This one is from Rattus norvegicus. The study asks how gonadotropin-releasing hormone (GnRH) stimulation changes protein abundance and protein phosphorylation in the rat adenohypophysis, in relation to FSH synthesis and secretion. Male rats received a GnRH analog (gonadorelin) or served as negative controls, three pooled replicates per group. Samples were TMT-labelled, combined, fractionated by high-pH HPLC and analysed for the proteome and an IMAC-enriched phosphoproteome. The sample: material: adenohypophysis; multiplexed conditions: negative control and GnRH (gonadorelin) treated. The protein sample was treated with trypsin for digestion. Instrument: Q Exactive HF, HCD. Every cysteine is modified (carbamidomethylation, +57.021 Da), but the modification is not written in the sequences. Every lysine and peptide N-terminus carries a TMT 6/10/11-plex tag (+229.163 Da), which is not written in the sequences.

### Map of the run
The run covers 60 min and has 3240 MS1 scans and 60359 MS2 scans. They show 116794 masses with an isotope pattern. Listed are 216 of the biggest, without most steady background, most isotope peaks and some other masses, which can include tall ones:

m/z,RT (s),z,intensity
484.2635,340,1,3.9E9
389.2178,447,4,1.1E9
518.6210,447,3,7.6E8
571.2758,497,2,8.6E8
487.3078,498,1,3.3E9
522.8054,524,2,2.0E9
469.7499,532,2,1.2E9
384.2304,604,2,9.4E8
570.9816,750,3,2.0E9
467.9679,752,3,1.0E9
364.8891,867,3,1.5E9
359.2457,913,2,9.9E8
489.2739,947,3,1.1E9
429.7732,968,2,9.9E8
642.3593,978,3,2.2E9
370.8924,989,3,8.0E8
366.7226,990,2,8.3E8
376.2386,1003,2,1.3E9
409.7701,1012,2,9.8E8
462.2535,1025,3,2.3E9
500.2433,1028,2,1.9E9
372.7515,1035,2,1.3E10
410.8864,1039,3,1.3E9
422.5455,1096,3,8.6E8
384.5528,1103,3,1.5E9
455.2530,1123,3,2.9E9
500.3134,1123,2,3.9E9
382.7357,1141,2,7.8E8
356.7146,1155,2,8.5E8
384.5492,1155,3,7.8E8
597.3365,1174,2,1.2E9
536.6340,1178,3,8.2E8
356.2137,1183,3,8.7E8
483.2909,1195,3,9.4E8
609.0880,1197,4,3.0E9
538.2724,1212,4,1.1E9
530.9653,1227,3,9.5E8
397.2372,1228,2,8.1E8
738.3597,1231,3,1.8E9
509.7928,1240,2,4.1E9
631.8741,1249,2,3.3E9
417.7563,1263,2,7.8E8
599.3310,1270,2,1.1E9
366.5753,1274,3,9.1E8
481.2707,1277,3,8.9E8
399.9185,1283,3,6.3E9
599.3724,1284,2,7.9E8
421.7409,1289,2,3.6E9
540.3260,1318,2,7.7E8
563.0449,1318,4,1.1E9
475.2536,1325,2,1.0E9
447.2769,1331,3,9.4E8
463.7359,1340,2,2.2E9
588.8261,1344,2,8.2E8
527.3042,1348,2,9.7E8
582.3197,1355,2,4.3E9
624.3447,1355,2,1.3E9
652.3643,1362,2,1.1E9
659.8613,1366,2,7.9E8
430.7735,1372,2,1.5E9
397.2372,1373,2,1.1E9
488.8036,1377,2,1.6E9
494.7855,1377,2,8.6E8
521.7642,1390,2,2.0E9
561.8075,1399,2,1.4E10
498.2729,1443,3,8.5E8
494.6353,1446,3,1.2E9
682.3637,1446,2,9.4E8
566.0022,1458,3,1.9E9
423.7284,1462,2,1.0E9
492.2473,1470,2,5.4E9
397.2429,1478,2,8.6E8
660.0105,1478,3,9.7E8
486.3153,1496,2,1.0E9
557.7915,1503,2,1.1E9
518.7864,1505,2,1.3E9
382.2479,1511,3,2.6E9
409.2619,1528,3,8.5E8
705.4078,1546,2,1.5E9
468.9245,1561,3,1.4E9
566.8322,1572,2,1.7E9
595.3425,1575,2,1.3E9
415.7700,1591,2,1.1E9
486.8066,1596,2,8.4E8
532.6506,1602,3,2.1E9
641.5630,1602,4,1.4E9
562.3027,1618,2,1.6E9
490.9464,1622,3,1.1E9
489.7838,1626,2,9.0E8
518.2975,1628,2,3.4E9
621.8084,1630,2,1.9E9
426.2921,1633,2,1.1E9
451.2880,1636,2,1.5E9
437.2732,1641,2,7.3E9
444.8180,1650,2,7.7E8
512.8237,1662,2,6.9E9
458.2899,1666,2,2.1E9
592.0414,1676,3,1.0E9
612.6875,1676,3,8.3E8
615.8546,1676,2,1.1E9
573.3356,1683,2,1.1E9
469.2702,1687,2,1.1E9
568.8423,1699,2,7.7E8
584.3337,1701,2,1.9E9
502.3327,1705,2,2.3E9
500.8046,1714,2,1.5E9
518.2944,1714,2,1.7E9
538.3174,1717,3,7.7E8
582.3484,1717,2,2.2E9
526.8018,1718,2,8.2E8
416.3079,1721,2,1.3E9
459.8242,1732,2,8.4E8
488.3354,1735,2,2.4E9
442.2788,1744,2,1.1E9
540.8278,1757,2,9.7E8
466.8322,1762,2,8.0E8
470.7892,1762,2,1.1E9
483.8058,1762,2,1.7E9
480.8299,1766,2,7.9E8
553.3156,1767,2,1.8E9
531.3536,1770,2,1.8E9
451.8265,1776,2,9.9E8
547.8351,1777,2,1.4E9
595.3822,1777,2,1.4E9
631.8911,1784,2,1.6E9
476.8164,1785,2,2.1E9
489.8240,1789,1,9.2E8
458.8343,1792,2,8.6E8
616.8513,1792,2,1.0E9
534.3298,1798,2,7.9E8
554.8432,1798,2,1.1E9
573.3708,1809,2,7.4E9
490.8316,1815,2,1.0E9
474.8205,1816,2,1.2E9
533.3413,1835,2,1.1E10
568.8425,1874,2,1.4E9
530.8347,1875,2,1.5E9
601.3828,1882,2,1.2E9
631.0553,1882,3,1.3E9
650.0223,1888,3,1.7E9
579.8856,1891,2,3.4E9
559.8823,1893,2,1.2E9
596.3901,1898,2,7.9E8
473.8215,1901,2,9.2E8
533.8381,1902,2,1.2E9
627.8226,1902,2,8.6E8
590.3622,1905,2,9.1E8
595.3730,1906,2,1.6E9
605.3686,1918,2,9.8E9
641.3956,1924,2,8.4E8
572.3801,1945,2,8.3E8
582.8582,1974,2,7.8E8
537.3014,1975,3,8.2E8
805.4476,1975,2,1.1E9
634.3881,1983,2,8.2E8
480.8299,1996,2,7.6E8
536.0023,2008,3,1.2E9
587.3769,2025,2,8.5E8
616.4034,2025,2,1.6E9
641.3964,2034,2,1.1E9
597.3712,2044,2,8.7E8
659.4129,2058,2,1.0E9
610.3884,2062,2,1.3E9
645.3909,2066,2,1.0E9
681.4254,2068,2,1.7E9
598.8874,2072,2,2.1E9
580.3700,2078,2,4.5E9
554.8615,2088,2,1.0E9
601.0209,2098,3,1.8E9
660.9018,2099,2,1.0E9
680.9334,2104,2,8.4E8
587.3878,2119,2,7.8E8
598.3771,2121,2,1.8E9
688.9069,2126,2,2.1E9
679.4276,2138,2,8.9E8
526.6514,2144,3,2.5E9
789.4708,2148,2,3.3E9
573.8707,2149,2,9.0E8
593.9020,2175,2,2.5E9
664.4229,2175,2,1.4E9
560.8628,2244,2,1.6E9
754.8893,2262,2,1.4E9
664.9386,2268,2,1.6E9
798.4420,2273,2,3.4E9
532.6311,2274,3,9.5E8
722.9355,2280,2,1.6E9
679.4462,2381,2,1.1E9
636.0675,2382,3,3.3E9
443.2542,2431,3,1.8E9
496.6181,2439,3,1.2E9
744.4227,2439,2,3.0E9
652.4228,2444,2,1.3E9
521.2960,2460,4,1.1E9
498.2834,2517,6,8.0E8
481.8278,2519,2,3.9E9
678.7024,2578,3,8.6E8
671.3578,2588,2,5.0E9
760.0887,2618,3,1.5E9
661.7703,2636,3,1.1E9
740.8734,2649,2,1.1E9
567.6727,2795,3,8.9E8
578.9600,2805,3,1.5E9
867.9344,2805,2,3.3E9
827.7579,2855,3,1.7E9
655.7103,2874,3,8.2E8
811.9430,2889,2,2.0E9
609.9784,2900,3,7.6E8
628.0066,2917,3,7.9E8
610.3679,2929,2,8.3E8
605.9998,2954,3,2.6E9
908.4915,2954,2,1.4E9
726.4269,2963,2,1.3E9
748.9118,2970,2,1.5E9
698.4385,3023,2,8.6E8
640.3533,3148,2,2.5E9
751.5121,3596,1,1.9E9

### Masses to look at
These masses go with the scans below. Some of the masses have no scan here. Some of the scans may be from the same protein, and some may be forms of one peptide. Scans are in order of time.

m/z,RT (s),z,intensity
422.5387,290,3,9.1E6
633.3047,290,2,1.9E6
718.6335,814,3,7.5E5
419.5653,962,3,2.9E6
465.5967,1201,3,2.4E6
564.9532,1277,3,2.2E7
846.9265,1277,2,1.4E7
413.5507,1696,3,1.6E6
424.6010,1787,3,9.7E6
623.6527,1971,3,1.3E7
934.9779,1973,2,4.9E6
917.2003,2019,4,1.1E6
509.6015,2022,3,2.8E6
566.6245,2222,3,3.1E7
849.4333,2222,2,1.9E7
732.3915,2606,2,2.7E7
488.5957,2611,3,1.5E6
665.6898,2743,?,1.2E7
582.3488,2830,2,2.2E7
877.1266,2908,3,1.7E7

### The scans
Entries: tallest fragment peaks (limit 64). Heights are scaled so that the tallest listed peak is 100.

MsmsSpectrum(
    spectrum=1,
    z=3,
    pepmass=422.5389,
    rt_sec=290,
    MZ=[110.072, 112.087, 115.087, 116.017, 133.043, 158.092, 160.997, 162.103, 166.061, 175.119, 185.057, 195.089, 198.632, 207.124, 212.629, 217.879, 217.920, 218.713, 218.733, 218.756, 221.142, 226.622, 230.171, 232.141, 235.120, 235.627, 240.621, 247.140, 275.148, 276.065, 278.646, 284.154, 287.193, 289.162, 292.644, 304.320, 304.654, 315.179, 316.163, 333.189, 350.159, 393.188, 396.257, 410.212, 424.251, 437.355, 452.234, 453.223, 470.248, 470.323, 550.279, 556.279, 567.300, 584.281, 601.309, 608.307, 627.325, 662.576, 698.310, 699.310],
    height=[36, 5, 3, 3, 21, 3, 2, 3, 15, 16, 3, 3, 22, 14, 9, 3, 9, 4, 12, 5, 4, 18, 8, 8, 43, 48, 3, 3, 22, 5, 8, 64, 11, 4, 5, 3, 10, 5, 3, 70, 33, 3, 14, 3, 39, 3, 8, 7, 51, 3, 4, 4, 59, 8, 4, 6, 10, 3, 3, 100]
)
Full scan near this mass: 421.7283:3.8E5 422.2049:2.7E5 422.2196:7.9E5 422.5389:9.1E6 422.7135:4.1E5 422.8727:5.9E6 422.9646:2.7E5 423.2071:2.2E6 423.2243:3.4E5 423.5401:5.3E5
Match: GHCDPHTGR
Chance of being right: 0.99
Matched peaks:
| m/z | ion |
|---|---|
| 699.310 | b4 |
| 333.189 | y3 |
| 284.154 | y5^2+ |
| 567.300 | y5 |
| 470.248 | y4 |
| 235.627 | y4^2+ |
| 235.120 | internal PH |
| 424.251 | b2 |
| 110.072 | immonium H |
| 350.159 | b4^2+ |
| 275.148 | y5-H2O^2+ |
| 133.043 | immonium C(cam) |
| 226.622 | y4-H2O^2+ |
| 175.119 | y1 |
| 207.124 | internal PH-CO |
| 396.257 | a2 |
| 287.193 | b1 |
| 212.629 | b2^2+ |
| 452.234 | y4-H2O |
| 230.171 | cleaved tag |
| 232.141 | y2 |
| 584.281 | b3 |
| 453.223 | y4-NH3 |
| 276.065 | internal CD |
| 315.179 | y3-H2O |
| 112.087 | immonium R-NH3 |
| 292.644 | b3^2+ |
| 550.279 | y5-NH3 |
| 158.092 | y1-NH3 |
| 316.163 | y3-NH3 |
| 393.188 | internal PHTG |

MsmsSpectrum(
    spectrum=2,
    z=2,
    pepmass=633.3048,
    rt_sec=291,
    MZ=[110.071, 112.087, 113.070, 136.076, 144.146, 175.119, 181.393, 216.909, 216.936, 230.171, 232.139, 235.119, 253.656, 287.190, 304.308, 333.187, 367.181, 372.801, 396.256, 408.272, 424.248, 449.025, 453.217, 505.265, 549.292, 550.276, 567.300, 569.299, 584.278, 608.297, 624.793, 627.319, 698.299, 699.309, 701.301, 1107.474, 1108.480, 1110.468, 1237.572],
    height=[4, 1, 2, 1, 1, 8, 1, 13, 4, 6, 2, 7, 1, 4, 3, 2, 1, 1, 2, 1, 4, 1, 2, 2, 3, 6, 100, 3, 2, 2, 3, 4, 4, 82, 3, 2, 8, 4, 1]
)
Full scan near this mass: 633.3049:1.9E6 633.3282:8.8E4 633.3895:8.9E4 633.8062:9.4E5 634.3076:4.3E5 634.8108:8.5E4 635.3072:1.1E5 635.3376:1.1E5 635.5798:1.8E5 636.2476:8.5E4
Same neutral mass as scan 1, in a different charge state and at about the same time. Shared peaks include that scan's b1, b2, b3, b4, y1, y2, y3 and y5.
Match: GHCDPHTGR
Chance of being right: 0.99
Matched peaks:
| m/z | ion |
|---|---|
| 567.300 | y5 |
| 699.309 | b4 |
| 175.119 | y1 |
| 235.119 | internal PH |
| 230.171 | cleaved tag |
| 550.276 | y5-NH3 |
| 110.071 | immonium H |
| 424.248 | b2 |
| 287.190 | b1 |
| 624.793 | precursor-NH3^2+ |
| 549.292 | y5-H2O |
| 584.278 | b3 |
| 396.256 | a2 |
| 453.217 | y4-NH3 |
| 232.139 | y2 |
| 333.187 | y3 |
| 112.087 | immonium R-NH3 |

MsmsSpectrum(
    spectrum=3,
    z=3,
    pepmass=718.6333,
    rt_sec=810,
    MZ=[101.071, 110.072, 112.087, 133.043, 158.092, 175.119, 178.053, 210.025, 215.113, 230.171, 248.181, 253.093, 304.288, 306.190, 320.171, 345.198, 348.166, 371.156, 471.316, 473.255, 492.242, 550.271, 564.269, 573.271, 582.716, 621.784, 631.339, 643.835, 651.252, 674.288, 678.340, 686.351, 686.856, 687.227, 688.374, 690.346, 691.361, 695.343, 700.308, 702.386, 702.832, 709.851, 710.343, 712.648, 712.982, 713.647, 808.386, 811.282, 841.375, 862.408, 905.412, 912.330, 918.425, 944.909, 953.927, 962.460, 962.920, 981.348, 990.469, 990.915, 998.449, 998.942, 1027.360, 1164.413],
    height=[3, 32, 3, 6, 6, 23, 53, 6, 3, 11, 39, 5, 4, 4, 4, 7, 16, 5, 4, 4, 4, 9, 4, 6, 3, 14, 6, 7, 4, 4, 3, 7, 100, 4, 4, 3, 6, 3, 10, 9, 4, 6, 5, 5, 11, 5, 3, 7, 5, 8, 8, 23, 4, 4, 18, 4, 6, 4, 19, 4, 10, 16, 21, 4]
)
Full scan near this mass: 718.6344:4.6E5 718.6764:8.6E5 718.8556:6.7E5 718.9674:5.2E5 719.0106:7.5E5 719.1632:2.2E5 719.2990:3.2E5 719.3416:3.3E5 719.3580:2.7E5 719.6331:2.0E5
Match: LQCACQHN(+0.98)TCGGSCDR
Chance of being right: 0.99
Matched peaks:
| m/z | ion |
|---|---|
| 110.072 | immonium H |
| 175.119 | y1 |
| 912.330 | y8 |
| 1027.360 | y9 |
| 990.469 | b6 |
| 621.784 | b8^2+ |
| 230.171 | cleaved tag |
| 702.386 | b4 |
| 862.408 | b5 |
| 811.282 | y7 |
| 631.339 | b3 |
| 133.043 | immonium C(cam) |
| 158.092 | y1-NH3 |
| 651.252 | y6 |
| 564.269 | b7^2+ |
| 1164.413 | y10 |
| 471.316 | b2 |
| 112.087 | immonium R-NH3 |
| 101.071 | immonium Q |
| 582.716 | y10^2+ |

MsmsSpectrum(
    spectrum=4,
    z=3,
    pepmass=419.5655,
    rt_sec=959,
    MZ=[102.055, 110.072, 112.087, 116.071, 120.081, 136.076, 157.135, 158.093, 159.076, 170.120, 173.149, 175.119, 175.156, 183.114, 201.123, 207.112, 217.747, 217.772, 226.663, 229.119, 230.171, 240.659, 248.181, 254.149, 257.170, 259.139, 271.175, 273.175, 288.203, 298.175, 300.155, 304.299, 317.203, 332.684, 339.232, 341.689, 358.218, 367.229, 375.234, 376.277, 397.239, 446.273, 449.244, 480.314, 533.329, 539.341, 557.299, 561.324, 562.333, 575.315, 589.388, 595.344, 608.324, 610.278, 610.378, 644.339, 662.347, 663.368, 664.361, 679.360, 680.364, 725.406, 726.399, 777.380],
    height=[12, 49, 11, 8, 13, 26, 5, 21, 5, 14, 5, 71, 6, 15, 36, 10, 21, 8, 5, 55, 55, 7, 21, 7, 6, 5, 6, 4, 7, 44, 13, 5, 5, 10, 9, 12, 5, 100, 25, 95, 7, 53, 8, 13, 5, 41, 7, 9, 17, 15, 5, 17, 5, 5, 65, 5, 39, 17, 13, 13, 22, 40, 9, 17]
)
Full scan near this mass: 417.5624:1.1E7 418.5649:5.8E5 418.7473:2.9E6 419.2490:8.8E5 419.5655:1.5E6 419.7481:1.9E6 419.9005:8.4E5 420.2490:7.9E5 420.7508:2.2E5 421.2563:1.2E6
Match: HLDSEASIR
Chance of being right: 0.99
Matched peaks:
| m/z | ion |
|---|---|
| 367.229 | b1 |
| 175.119 | y1 |
| 229.119 | internal LD |
| 230.171 | cleaved tag |
| 446.273 | y4 |
| 110.072 | immonium H |
| 298.175 | b3^2+ |
| 662.347 | y6 |
| 201.123 | internal SI |
| 375.234 | y3 |
| 158.093 | y1-NH3 |
| 777.380 | y7 |
| 595.344 | b3 |
| 183.114 | internal SI-H2O |
| 575.315 | y5 |
| 480.314 | b2 |
| 664.361 | b4-H2O |
| 341.689 | b4^2+ |
| 102.055 | immonium E |
| 112.087 | immonium R-NH3 |
| 332.684 | b4-H2O^2+ |
| 339.232 | a1 |
| 557.299 | y5-H2O |
| 240.659 | b2^2+ |
| 288.203 | y2 |
| 271.175 | y2-NH3 |
| 159.076 | internal AS |
| 644.339 | y6-H2O |

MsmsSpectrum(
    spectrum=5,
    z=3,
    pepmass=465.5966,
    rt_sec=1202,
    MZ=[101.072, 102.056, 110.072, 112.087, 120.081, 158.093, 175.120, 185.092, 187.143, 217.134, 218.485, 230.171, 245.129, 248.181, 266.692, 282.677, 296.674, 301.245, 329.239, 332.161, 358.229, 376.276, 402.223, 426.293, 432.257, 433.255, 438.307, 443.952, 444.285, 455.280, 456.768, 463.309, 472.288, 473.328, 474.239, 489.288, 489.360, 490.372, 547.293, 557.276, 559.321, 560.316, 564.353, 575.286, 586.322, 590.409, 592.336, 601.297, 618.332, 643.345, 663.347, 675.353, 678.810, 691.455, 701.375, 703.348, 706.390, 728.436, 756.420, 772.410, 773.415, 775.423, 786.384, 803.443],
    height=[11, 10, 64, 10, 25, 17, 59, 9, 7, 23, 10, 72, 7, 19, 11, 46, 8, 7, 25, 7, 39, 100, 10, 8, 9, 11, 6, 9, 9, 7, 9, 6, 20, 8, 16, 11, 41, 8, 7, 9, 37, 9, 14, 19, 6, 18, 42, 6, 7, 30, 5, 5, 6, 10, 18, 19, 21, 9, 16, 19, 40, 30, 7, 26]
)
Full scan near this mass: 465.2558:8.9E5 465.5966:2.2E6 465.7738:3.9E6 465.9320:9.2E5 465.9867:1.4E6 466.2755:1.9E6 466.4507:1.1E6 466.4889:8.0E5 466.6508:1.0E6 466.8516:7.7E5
Match: QPHPFSPVTR
Chance of being right: 0.99
Matched peaks:
| m/z | ion |
|---|---|
| 230.171 | cleaved tag |
| 110.072 | immonium H |
| 175.120 | y1 |
| 592.336 | b3 |
| 358.229 | b1 |
| 559.321 | y5 |
| 803.443 | y7 |
| 120.081 | immonium F |
| 706.390 | y6 |
| 472.288 | y4 |
| 158.093 | y1-NH3 |
| 101.072 | immonium Q |
| 402.223 | y7^2+ |
| 112.087 | immonium R-NH3 |
| 560.316 | b8^2+ |
| 296.674 | b3^2+ |
| 455.280 | b2 |
| 332.161 | internal PFS |

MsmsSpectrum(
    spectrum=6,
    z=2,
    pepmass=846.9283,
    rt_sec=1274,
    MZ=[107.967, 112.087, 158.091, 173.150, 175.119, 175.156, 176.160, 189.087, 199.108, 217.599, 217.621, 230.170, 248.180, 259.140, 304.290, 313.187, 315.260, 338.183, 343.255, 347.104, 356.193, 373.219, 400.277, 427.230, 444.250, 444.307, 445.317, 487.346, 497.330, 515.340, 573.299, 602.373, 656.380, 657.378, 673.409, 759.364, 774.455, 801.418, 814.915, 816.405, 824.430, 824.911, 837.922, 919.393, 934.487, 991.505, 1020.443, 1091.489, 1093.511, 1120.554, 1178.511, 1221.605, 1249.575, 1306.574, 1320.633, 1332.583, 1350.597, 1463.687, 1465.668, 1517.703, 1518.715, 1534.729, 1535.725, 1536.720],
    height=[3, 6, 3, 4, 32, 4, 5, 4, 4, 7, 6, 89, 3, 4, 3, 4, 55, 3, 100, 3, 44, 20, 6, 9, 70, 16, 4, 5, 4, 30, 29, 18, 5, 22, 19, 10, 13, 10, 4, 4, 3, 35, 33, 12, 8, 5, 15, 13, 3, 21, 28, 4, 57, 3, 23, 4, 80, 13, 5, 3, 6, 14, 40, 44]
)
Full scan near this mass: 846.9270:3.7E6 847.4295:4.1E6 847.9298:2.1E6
Match: ITASATCGEEAPTR
Chance of being right: 0.99
Matched peaks:
| m/z | ion |
|---|---|
| 343.255 | b1 |
| 230.170 | cleaved tag |
| 1350.597 | y13 |
| 315.260 | a1 |
| 356.193 | y3-NH3 |
| 837.922 | precursor-H2O^2+ |
| 175.119 | y1 |
| 515.340 | b3 |
| 573.299 | y5 |
| 1178.511 | y11 |
| 1320.633 | b11 |
| 1120.554 | b9 |
| 373.219 | y3 |
| 673.409 | b5 |
| 602.373 | b4 |
| 444.307 | b2 |
| 1020.443 | y9 |
| 774.455 | b6 |
| 1091.489 | y10 |
| 919.393 | y8 |
| 759.364 | y7 |
| 427.230 | y4-NH3 |
| 934.487 | b7 |
| 112.087 | immonium R-NH3 |
| 991.505 | b8 |
| 487.346 | a3 |
| 199.108 | internal PT |
| 497.330 | b3-H2O |
| 259.140 | y2-NH3 |
| 1332.583 | y13-H2O |
| 158.091 | y1-NH3 |
| 347.104 | internal CGE |

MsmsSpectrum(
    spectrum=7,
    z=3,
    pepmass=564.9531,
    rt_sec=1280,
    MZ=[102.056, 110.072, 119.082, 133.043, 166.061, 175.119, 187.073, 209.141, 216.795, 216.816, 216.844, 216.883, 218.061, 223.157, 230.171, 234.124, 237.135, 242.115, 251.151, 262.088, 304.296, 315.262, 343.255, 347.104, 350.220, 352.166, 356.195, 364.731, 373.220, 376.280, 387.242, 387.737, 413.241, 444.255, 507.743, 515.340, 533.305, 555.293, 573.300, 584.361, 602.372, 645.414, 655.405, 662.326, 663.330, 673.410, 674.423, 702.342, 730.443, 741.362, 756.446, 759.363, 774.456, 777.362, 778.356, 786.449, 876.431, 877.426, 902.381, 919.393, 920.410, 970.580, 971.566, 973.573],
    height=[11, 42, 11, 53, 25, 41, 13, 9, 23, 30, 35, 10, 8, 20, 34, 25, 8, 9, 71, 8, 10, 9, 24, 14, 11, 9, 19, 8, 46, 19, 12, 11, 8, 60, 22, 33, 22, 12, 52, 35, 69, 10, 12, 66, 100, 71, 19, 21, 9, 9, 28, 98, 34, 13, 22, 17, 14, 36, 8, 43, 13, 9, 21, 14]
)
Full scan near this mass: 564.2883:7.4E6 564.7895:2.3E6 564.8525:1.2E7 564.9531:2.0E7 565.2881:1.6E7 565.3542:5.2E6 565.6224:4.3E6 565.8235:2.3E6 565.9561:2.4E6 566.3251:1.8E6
Same neutral mass as scan 6, at another charge and at about the same time. The peaks in common include that scan's b4, b5, b6, y1, y3, y5, y7 and y8.
Match: ITASATCGEEAPTR
Chance of being right: 0.99
Matched peaks:
| m/z | ion |
|---|---|
| 759.363 | y7 |
| 673.410 | b5 |
| 602.372 | b4 |
| 444.255 | y4 |
| 133.043 | immonium C(cam) |
| 573.300 | y5 |
| 373.220 | y3 |
| 919.393 | y8 |
| 175.119 | y1 |
| 584.361 | b4-H2O |
| 774.456 | b6 |
| 230.171 | cleaved tag |
| 515.340 | b3 |
| 756.446 | b6-H2O |
| 343.255 | b1 |
| 702.342 | y6 |
| 356.195 | y3-NH3 |
| 347.104 | internal CGE |
| 187.073 | internal GE |
| 555.293 | y5-H2O |
| 655.405 | b5-H2O |
| 102.056 | immonium E |
| 645.414 | a5 |
| 315.262 | a1 |
| 262.088 | internal TC |
| 218.061 | internal CG |

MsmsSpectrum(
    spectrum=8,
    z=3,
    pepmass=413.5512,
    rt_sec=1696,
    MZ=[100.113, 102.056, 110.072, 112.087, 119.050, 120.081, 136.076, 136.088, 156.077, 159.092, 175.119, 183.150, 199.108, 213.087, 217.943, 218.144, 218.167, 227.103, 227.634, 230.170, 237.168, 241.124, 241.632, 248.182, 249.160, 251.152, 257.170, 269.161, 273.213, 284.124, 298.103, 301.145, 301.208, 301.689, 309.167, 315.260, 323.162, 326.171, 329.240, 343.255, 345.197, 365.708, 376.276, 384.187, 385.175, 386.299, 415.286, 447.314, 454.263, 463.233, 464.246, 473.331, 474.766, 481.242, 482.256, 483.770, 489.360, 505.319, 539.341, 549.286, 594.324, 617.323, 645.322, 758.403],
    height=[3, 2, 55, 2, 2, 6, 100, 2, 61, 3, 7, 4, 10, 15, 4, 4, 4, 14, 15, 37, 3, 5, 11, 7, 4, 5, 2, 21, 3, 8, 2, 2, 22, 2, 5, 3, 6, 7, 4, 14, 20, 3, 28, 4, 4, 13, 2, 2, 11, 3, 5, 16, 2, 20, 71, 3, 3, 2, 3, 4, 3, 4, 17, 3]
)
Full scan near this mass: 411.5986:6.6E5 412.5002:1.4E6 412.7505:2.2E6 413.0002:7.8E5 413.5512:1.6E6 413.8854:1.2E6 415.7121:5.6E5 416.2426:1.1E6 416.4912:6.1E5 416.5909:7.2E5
Match: DHYLPDLH
Chance of being right: 0.99
Matched peaks:
| m/z | ion |
|---|---|
| 136.076 | immonium Y |
| 482.256 | b2 |
| 156.077 | y1 |
| 110.072 | immonium H |
| 230.170 | cleaved tag |
| 269.161 | y2 |
| 481.242 | y4 |
| 345.197 | b1 |
| 645.322 | b3 |
| 213.087 | internal PD |
| 454.263 | a2 |
| 241.632 | b2^2+ |
| 326.171 | internal LPD |
| 323.162 | b3^2+ |
| 241.124 | y4^2+ |
| 251.152 | y2-H2O |
| 464.246 | b2-H2O |
| 384.187 | y3 |
| 617.323 | a3 |
| 594.324 | y5 |
| 758.403 | b4 |
| 463.233 | y4-H2O |

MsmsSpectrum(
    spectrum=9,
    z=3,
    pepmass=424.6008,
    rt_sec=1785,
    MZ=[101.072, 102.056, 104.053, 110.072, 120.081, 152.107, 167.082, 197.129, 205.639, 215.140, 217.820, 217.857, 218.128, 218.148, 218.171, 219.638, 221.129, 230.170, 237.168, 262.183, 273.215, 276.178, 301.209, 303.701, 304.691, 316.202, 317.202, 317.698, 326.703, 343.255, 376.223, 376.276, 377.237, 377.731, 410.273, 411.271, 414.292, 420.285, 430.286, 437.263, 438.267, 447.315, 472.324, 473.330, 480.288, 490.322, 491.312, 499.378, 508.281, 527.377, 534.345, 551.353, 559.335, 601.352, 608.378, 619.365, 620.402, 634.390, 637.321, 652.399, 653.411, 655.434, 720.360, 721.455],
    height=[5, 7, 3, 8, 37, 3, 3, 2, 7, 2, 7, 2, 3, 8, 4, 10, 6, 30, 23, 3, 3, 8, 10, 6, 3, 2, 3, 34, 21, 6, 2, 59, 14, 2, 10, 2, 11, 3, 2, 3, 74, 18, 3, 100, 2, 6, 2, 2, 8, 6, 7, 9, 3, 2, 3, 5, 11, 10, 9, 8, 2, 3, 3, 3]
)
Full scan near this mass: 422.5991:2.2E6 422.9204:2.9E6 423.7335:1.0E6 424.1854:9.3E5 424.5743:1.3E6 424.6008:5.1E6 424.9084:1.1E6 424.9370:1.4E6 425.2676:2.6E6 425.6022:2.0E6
Match: AHLTFPK
Chance of being right: 0.99
Matched peaks:
| m/z | ion |
|---|---|
| 473.330 | y2 |
| 438.267 | b2 |
| 376.276 | y1 |
| 120.081 | immonium F |
| 317.698 | b4-H2O^2+ |
| 230.170 | cleaved tag |
| 237.168 | y2^2+ |
| 326.703 | b4^2+ |
| 620.402 | y3 |
| 219.638 | b2^2+ |
| 410.273 | a2 |
| 301.209 | b1 |
| 634.390 | b4-H2O |
| 551.353 | b3 |
| 652.399 | b4 |
| 276.178 | b3^2+ |
| 110.072 | immonium H |
| 273.215 | a1 |
| 197.129 | internal LT-H2O |
| 215.140 | internal LT |

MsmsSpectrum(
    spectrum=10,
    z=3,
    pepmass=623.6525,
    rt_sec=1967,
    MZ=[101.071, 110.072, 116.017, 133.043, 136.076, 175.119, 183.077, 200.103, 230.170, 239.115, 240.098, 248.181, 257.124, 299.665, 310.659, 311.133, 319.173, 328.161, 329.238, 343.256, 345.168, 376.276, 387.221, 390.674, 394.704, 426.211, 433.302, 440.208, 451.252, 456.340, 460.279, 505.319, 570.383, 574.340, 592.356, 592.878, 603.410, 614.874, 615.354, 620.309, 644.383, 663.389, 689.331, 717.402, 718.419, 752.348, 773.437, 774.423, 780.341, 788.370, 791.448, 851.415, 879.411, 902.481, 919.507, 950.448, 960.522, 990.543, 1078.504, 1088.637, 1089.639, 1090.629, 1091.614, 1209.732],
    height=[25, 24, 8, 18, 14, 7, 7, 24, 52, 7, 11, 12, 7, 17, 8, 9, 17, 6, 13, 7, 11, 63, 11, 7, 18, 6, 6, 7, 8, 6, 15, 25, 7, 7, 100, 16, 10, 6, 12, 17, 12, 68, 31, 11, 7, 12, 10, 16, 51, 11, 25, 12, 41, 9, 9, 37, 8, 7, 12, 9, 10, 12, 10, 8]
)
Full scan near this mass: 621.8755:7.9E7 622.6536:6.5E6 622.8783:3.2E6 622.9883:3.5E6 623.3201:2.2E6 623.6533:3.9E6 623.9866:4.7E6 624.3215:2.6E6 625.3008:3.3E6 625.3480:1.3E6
Match: VMCCVAQQASEK
Chance of being right: 0.99
Matched peaks:
| m/z | ion |
|---|---|
| 592.356 | y3 |
| 663.389 | y4 |
| 376.276 | y1 |
| 230.170 | cleaved tag |
| 780.341 | b4 |
| 879.411 | b5 |
| 950.448 | b6 |
| 101.071 | immonium Q |
| 505.319 | y2 |
| 791.448 | y5 |
| 200.103 | internal AQ |
| 133.043 | immonium C(cam) |
| 620.309 | b3 |
| 774.423 | y5-NH3 |
| 460.279 | b2 |
| 329.238 | b1 |
| 851.415 | a5 |
| 1078.504 | b7 |
| 752.348 | a4 |
| 387.221 | y5-H2O^2+ |
| 773.437 | y5-H2O |
| 902.481 | y6-NH3 |
| 919.507 | y6 |
| 451.252 | y6-H2O^2+ |
| 574.340 | y3-H2O |
| 257.124 | internal QQ |
| 990.543 | y7 |
| 328.161 | internal AQQ |

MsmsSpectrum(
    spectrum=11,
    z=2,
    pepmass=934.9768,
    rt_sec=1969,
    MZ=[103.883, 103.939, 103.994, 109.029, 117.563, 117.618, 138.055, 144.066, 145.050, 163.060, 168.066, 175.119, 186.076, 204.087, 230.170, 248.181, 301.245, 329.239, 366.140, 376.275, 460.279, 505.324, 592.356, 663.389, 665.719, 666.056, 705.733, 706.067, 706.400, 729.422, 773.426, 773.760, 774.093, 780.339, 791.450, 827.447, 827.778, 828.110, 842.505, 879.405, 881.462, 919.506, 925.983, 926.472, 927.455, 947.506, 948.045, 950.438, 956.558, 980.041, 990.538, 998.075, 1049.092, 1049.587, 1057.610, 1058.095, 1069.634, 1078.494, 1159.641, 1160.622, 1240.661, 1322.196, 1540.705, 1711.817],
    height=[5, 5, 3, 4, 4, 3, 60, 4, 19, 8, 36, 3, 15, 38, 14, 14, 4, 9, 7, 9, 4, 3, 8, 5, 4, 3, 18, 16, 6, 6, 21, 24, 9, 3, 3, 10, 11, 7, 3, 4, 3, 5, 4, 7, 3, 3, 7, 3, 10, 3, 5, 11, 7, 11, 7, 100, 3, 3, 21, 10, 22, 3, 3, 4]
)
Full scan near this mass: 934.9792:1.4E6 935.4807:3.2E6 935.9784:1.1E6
Same neutral mass as scan 10, in a different charge state and at about the same time. Shared peaks include scan 10's b7, y1, y2, y3, y4, y5, y6 and y7.
Match: VMCCVAQQASEK
Chance of being right: 0.90
Matched peaks:
| m/z | ion |
|---|---|
| 773.426 | y5-H2O |
| 230.170 | cleaved tag |
| 376.275 | y1 |
| 329.239 | b1 |
| 592.356 | y3 |
| 926.472 | precursor-NH3^2+ |
| 663.389 | y4 |
| 990.538 | y7 |
| 919.506 | y6 |
| 460.279 | b2 |
| 879.405 | b5 |
| 925.983 | precursor-H2O^2+ |
| 301.245 | a1 |
| 791.450 | y5 |
| 950.438 | b6 |
| 505.324 | y2 |
| 1540.705 | y11 |
| 780.339 | b4 |
| 1078.494 | b7 |

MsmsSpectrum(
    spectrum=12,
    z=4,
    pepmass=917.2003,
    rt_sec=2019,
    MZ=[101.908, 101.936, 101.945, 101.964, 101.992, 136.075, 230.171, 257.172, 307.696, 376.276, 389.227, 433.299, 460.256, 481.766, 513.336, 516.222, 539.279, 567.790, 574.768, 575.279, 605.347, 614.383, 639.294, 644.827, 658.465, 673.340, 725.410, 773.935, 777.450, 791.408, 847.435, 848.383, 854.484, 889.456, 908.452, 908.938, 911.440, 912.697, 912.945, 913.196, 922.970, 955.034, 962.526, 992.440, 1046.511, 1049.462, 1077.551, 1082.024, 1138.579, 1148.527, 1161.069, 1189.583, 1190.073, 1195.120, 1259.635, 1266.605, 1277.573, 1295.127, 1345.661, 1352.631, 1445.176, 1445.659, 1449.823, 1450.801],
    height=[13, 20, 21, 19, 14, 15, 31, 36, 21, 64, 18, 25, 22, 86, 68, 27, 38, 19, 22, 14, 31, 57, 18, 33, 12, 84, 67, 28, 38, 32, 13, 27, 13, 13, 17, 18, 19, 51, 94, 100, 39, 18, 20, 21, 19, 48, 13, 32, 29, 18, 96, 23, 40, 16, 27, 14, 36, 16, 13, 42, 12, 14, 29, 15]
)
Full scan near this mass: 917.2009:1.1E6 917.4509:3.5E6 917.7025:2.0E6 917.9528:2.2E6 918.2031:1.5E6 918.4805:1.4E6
Match: EESSGEGSGVEILANRPYTDGPGGN(+0.98)GQYTHK
Chance of being right: 0.99
Matched peaks:
| m/z | ion |
|---|---|
| 913.196 | precursor-NH3^4+ 13C |
| 1161.069 | b20^2+ |
| 912.945 | precursor-NH3^4+ |
| 481.766 | y6^2+ |
| 673.340 | y11^2+ |
| 513.336 | y2 |
| 376.276 | y1 |
| 614.383 | y3 |
| 912.697 | precursor-H2O^4+ |
| 1049.462 | b9 |
| 1352.631 | b25^2+ |
| 922.970 | b16^2+ |
| 777.450 | y4 |
| 539.279 | y7^2+ |
| 257.172 | y2^2+ |
| 1277.573 | b11 |
| 644.827 | y10^2+ |
| 1082.024 | y18^2+ |
| 230.171 | cleaved tag |
| 1138.579 | y19^2+ |
| 848.383 | b6 |
| 1259.635 | y21^2+ |
| 1189.583 | b21^2+ |
| 460.256 | a2 |
| 992.440 | b8 |
| 307.696 | y3^2+ |
| 962.526 | y6 |
| 567.790 | y8^2+ |
| 1046.511 | y17^2+ |
| 911.440 | y15^2+ |
| 389.227 | y4^2+ |
| 1148.527 | b10 |
| 1195.120 | y20^2+ |
| 1295.127 | b24^2+ |
| 136.075 | immonium Y |
| 1266.605 | b23^2+ |
| 575.279 | b3 |
| 1077.551 | y7 |
| 1345.661 | y11 |
| 1445.176 | b27^2+ |

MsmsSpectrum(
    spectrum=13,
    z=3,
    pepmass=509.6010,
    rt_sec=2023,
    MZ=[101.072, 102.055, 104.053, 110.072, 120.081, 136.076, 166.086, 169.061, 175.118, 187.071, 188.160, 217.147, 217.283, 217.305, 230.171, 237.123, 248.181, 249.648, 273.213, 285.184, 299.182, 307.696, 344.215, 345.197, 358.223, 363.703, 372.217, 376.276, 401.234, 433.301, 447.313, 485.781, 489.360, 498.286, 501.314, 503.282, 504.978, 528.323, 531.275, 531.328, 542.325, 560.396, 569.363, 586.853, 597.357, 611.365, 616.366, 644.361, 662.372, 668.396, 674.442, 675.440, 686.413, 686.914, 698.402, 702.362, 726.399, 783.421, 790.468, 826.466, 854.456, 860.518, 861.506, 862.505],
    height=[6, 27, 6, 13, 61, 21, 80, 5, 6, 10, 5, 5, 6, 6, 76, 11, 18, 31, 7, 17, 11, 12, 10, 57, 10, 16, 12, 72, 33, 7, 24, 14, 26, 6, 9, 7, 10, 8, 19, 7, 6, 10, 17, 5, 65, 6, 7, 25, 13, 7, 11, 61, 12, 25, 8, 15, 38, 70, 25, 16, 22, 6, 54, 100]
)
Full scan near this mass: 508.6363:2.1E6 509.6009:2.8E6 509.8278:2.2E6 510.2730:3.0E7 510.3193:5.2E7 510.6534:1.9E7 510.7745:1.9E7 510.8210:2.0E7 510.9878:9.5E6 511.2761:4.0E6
Match: QATGDYMGVSLR
Chance of being right: 0.70
Matched peaks:
| m/z | ion |
|---|---|
| 230.171 | cleaved tag |
| 644.361 | y6-H2O |
| 136.076 | immonium Y |
| 702.362 | b5 |
| 662.372 | y6 |
| 358.223 | b1 |
| 531.328 | y5 |
| 104.053 | immonium M |
| 175.118 | y1 |
| 101.072 | immonium Q |

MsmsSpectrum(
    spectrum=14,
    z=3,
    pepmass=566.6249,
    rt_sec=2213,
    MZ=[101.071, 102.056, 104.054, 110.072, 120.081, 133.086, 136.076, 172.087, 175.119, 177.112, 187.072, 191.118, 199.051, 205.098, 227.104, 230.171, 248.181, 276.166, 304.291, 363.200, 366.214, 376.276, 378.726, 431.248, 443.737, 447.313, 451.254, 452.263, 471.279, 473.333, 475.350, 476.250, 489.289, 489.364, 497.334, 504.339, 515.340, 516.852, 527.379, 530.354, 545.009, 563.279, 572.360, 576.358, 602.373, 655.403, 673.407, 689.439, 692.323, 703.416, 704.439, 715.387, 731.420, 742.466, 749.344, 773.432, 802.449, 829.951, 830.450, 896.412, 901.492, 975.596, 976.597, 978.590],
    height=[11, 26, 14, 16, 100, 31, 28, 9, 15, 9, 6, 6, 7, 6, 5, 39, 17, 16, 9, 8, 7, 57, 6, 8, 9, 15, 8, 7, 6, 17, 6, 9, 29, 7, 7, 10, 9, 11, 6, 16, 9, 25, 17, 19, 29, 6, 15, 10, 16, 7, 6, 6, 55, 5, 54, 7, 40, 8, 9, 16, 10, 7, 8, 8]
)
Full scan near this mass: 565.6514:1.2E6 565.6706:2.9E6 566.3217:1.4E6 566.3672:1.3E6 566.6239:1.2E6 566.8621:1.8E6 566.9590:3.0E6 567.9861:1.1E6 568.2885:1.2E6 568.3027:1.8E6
Match: ASTLEAFGESAETR
Chance of being right: 0.99
Matched peaks:
| m/z | ion |
|---|---|
| 120.081 | immonium F |
| 731.420 | b5 |
| 749.344 | y7 |
| 802.449 | b6 |
| 230.171 | cleaved tag |
| 489.289 | b3 |
| 602.373 | b4 |
| 102.056 | immonium E |
| 563.279 | y5 |
| 276.166 | y2 |
| 692.323 | y6 |
| 896.412 | y8 |
| 175.119 | y1 |
| 476.250 | y4 |
| 703.416 | a5 |
| 205.098 | internal FG |
| 187.072 | internal GE |
| 471.279 | b3-H2O |

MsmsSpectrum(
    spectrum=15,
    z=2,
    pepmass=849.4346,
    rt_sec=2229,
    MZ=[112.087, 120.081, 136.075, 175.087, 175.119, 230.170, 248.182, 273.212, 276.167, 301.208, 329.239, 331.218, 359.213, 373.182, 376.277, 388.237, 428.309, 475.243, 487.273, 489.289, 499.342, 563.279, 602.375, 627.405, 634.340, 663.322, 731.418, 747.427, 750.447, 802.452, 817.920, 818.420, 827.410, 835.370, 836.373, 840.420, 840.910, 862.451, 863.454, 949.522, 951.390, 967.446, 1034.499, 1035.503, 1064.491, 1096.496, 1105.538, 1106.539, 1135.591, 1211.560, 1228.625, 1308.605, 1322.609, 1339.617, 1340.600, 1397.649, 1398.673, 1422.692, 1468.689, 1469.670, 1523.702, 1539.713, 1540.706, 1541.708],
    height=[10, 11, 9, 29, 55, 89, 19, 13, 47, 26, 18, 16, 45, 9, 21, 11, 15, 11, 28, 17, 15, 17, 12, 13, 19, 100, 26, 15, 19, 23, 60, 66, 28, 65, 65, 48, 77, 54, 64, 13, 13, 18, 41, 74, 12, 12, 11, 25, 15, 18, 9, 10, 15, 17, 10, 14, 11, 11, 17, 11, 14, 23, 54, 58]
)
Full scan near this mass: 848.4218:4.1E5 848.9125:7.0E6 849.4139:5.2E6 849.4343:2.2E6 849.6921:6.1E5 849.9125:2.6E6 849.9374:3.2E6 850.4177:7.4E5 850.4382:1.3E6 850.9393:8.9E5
The same neutral mass as scan 14, in a different charge state and at about the same time. Recurring here: that scan's b3, b4, b5, b6, y1, y2 and y5.
Match: ASTLEAFGESAETR
Chance of being right: 0.99
Matched peaks:
| m/z | ion |
|---|---|
| 230.170 | cleaved tag |
| 840.910 | precursor-NH3^2+ |
| 175.119 | y1 |
| 840.420 | precursor-H2O^2+ |
| 276.167 | y2 |
| 731.418 | b5 |
| 301.208 | b1 |
| 802.452 | b6 |
| 967.446 | y9 |
| 489.289 | b3 |
| 563.279 | y5 |
| 1135.591 | b9 |
| 1397.649 | y13 |
| 949.522 | b7 |
| 273.212 | a1 |
| 1096.496 | y10 |
| 602.375 | b4 |
| 1422.692 | b12 |
| 388.237 | b2 |
| 120.081 | immonium F |
| 112.087 | immonium R-NH3 |

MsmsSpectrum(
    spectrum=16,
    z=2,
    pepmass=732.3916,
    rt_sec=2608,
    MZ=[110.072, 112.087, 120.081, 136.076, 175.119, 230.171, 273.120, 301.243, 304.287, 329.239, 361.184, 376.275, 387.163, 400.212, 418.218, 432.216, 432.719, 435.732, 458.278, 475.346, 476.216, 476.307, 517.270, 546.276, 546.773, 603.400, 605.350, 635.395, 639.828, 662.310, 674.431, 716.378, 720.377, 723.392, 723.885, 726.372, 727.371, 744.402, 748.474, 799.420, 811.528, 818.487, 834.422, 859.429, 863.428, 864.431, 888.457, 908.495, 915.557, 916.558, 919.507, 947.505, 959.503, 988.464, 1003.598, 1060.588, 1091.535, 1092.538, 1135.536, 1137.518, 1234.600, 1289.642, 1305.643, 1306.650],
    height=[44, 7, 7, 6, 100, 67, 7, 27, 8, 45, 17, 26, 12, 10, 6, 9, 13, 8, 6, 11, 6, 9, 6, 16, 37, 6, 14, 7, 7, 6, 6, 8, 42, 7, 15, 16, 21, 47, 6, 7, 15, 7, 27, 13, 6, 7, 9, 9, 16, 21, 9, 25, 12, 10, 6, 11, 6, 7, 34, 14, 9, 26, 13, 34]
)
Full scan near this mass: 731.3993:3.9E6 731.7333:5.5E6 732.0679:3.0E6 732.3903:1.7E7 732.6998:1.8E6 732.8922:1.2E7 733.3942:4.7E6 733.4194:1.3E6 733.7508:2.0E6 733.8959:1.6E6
Match: VFEDNLLNDR
Chance of being right: 0.99
Matched peaks:
| m/z | ion |
|---|---|
| 175.119 | y1 |
| 230.171 | cleaved tag |
| 744.402 | y6 |
| 329.239 | b1 |
| 720.377 | b4 |
| 1135.536 | y9 |
| 834.422 | b5 |
| 301.243 | a1 |
| 947.505 | b6 |
| 727.371 | y6-NH3 |
| 605.350 | b3 |
| 859.429 | y7 |
| 387.163 | y3-NH3 |
| 1060.588 | b7 |
| 988.464 | y8 |
| 476.307 | b2 |
| 919.507 | a6 |
| 120.081 | immonium F |
| 723.392 | precursor-H2O^2+ |
| 112.087 | immonium R-NH3 |
| 273.120 | y2-NH3 |
| 517.270 | y4 |

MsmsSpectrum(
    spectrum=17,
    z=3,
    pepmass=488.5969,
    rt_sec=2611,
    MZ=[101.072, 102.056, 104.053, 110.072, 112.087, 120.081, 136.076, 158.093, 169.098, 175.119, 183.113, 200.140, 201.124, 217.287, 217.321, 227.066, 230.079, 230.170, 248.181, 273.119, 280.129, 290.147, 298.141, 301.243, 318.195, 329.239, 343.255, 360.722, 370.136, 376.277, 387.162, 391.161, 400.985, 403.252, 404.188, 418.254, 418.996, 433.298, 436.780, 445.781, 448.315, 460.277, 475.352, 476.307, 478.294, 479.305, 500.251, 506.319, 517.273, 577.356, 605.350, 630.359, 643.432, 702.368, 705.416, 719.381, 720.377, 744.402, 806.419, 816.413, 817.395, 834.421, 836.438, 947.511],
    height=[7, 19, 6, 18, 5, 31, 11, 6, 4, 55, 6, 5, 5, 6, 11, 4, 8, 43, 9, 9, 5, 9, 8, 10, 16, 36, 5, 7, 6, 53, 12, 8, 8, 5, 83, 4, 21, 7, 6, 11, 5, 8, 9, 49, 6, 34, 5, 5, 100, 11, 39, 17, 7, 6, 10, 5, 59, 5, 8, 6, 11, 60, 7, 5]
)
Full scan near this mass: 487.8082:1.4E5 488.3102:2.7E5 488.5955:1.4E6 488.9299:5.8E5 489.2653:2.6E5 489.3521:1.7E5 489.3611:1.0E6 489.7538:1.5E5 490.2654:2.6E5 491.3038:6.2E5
The same neutral mass as scan 16, in a different charge state and at about the same time. Recurring here: scan 16's b2, b3, b4, b5, b6, y1, y4 and y6.
Match: VFEDNLLNDR
Chance of being right: 0.99
Matched peaks:
| m/z | ion |
|---|---|
| 517.273 | y4 |
| 404.188 | y3 |
| 834.421 | b5 |
| 720.377 | b4 |
| 175.119 | y1 |
| 476.307 | b2 |
| 230.170 | cleaved tag |
| 605.350 | b3 |
| 329.239 | b1 |
| 120.081 | immonium F |
| 102.056 | immonium E |
| 630.359 | y5 |
| 387.162 | y3-NH3 |
| 817.395 | b5-NH3 |
| 577.356 | a3 |
| 301.243 | a1 |
| 290.147 | y2 |
| 273.119 | y2-NH3 |
| 230.079 | internal DN |
| 816.413 | b5-H2O |
| 702.368 | b4-H2O |
| 158.093 | y1-NH3 |
| 744.402 | y6 |
| 500.251 | y4-NH3 |
| 947.511 | b6 |
| 112.087 | immonium R-NH3 |
| 448.315 | a2 |

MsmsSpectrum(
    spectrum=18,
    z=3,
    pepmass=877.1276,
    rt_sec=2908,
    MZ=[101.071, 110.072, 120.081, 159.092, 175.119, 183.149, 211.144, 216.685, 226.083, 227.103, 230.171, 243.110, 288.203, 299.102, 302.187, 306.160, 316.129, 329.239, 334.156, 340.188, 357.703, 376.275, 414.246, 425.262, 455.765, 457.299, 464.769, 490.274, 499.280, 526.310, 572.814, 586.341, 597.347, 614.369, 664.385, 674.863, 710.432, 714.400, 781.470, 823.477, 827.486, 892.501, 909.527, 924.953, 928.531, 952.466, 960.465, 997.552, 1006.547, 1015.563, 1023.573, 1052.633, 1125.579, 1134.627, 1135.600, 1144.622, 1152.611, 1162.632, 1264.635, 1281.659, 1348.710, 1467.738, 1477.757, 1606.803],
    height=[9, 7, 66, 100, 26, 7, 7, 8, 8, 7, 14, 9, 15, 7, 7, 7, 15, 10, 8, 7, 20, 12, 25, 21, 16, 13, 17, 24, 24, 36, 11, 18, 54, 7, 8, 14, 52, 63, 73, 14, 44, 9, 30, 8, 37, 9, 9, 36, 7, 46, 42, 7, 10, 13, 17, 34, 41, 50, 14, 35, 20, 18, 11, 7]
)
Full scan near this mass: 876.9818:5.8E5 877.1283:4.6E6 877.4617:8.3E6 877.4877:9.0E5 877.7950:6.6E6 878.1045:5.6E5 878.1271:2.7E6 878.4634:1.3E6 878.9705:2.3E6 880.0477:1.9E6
Match: VQEQLTSFWEENQALATHIR
Chance of being right: 0.99
Matched peaks:
| m/z | ion |
|---|---|
| 159.092 | immonium W |
| 781.470 | y7 |
| 120.081 | immonium F |
| 714.400 | b4 |
| 597.347 | y5 |
| 710.432 | y6 |
| 1162.632 | b8 |
| 1015.563 | b7 |
| 827.486 | b5 |
| 1023.573 | y9 |
| 1152.611 | y10 |
| 928.531 | b6 |
| 526.310 | y4 |
| 997.552 | b7-H2O |
| 1281.659 | y11 |
| 1144.622 | b8-H2O |
| 909.527 | y8 |
| 175.119 | y1 |
| 425.262 | y3 |
| 1348.710 | b9 |
| 586.341 | b3 |
| 1467.738 | y12 |
| 288.203 | y2 |
| 316.129 | internal WE |
| 230.171 | cleaved tag |
| 1264.635 | y11-NH3 |
| 457.299 | b2 |
| 1477.757 | b10 |
| 329.239 | b1 |
| 101.071 | immonium Q |
| 892.501 | y8-NH3 |
| 243.110 | internal NQ |
| 334.156 | internal FW |
| 1606.803 | b11 |
| 110.072 | immonium H |
| 1006.547 | y9-NH3 |
| 306.160 | internal FW-CO |

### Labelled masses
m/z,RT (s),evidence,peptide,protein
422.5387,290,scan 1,GHCDPHTGR,Lama5
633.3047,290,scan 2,GHCDPHTGR,Lama5
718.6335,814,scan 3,LQCACQHN(+0.98)TCGGSCDR,Lama5
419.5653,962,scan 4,HLDSEASIR,Lama5
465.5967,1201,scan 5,QPHPFSPVTR,Adamtsl4
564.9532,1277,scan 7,ITASATCGEEAPTR,Lama5
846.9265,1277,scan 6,ITASATCGEEAPTR,Lama5
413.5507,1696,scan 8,DHYLPDLH,Lama5
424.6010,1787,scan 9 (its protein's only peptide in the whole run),AHLTFPK,Ube2g1 (rests on one peptide)
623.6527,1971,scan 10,VMCCVAQQASEK,Tbcd
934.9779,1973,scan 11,VMCCVAQQASEK,Tbcd
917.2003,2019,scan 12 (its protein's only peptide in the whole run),EESSGEGSGVEILANRPYTDGPGGN(+0.98)GQYTHK,Pitpnm1 (rests on one peptide)
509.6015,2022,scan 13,QATGDYMGVSLR (uncertain),"Lama5, if the peptide is right"
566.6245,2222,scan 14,ASTLEAFGESAETR,Tbcd
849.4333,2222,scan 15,ASTLEAFGESAETR,Tbcd
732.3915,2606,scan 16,VFEDNLLNDR,Tbcd
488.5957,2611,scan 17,VFEDNLLNDR,Tbcd
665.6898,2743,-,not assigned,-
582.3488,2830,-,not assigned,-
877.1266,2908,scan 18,VQEQLTSFWEENQALATHIR,Lama5

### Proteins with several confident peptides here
- Scans 1, 2, 3, 4, 6, 7, 8 and 18: 6 peptides of Laminin subunit alpha-5 (Lama5, F1MAN8). These scans cover residues 62-75, 324-339, 869-876, 1170-1178, 2123-2131 and 2350-2369 of its 3713 residues. Scan 13 may belong here too.
- Scans 10, 11, 14, 15, 16 and 17: 3 peptides of Tubulin-specific chaperone D (Tbcd, A0A8I5ZJB6). These scans cover residues 24-37, 904-915 and 1031-1040 of its 1208 residues.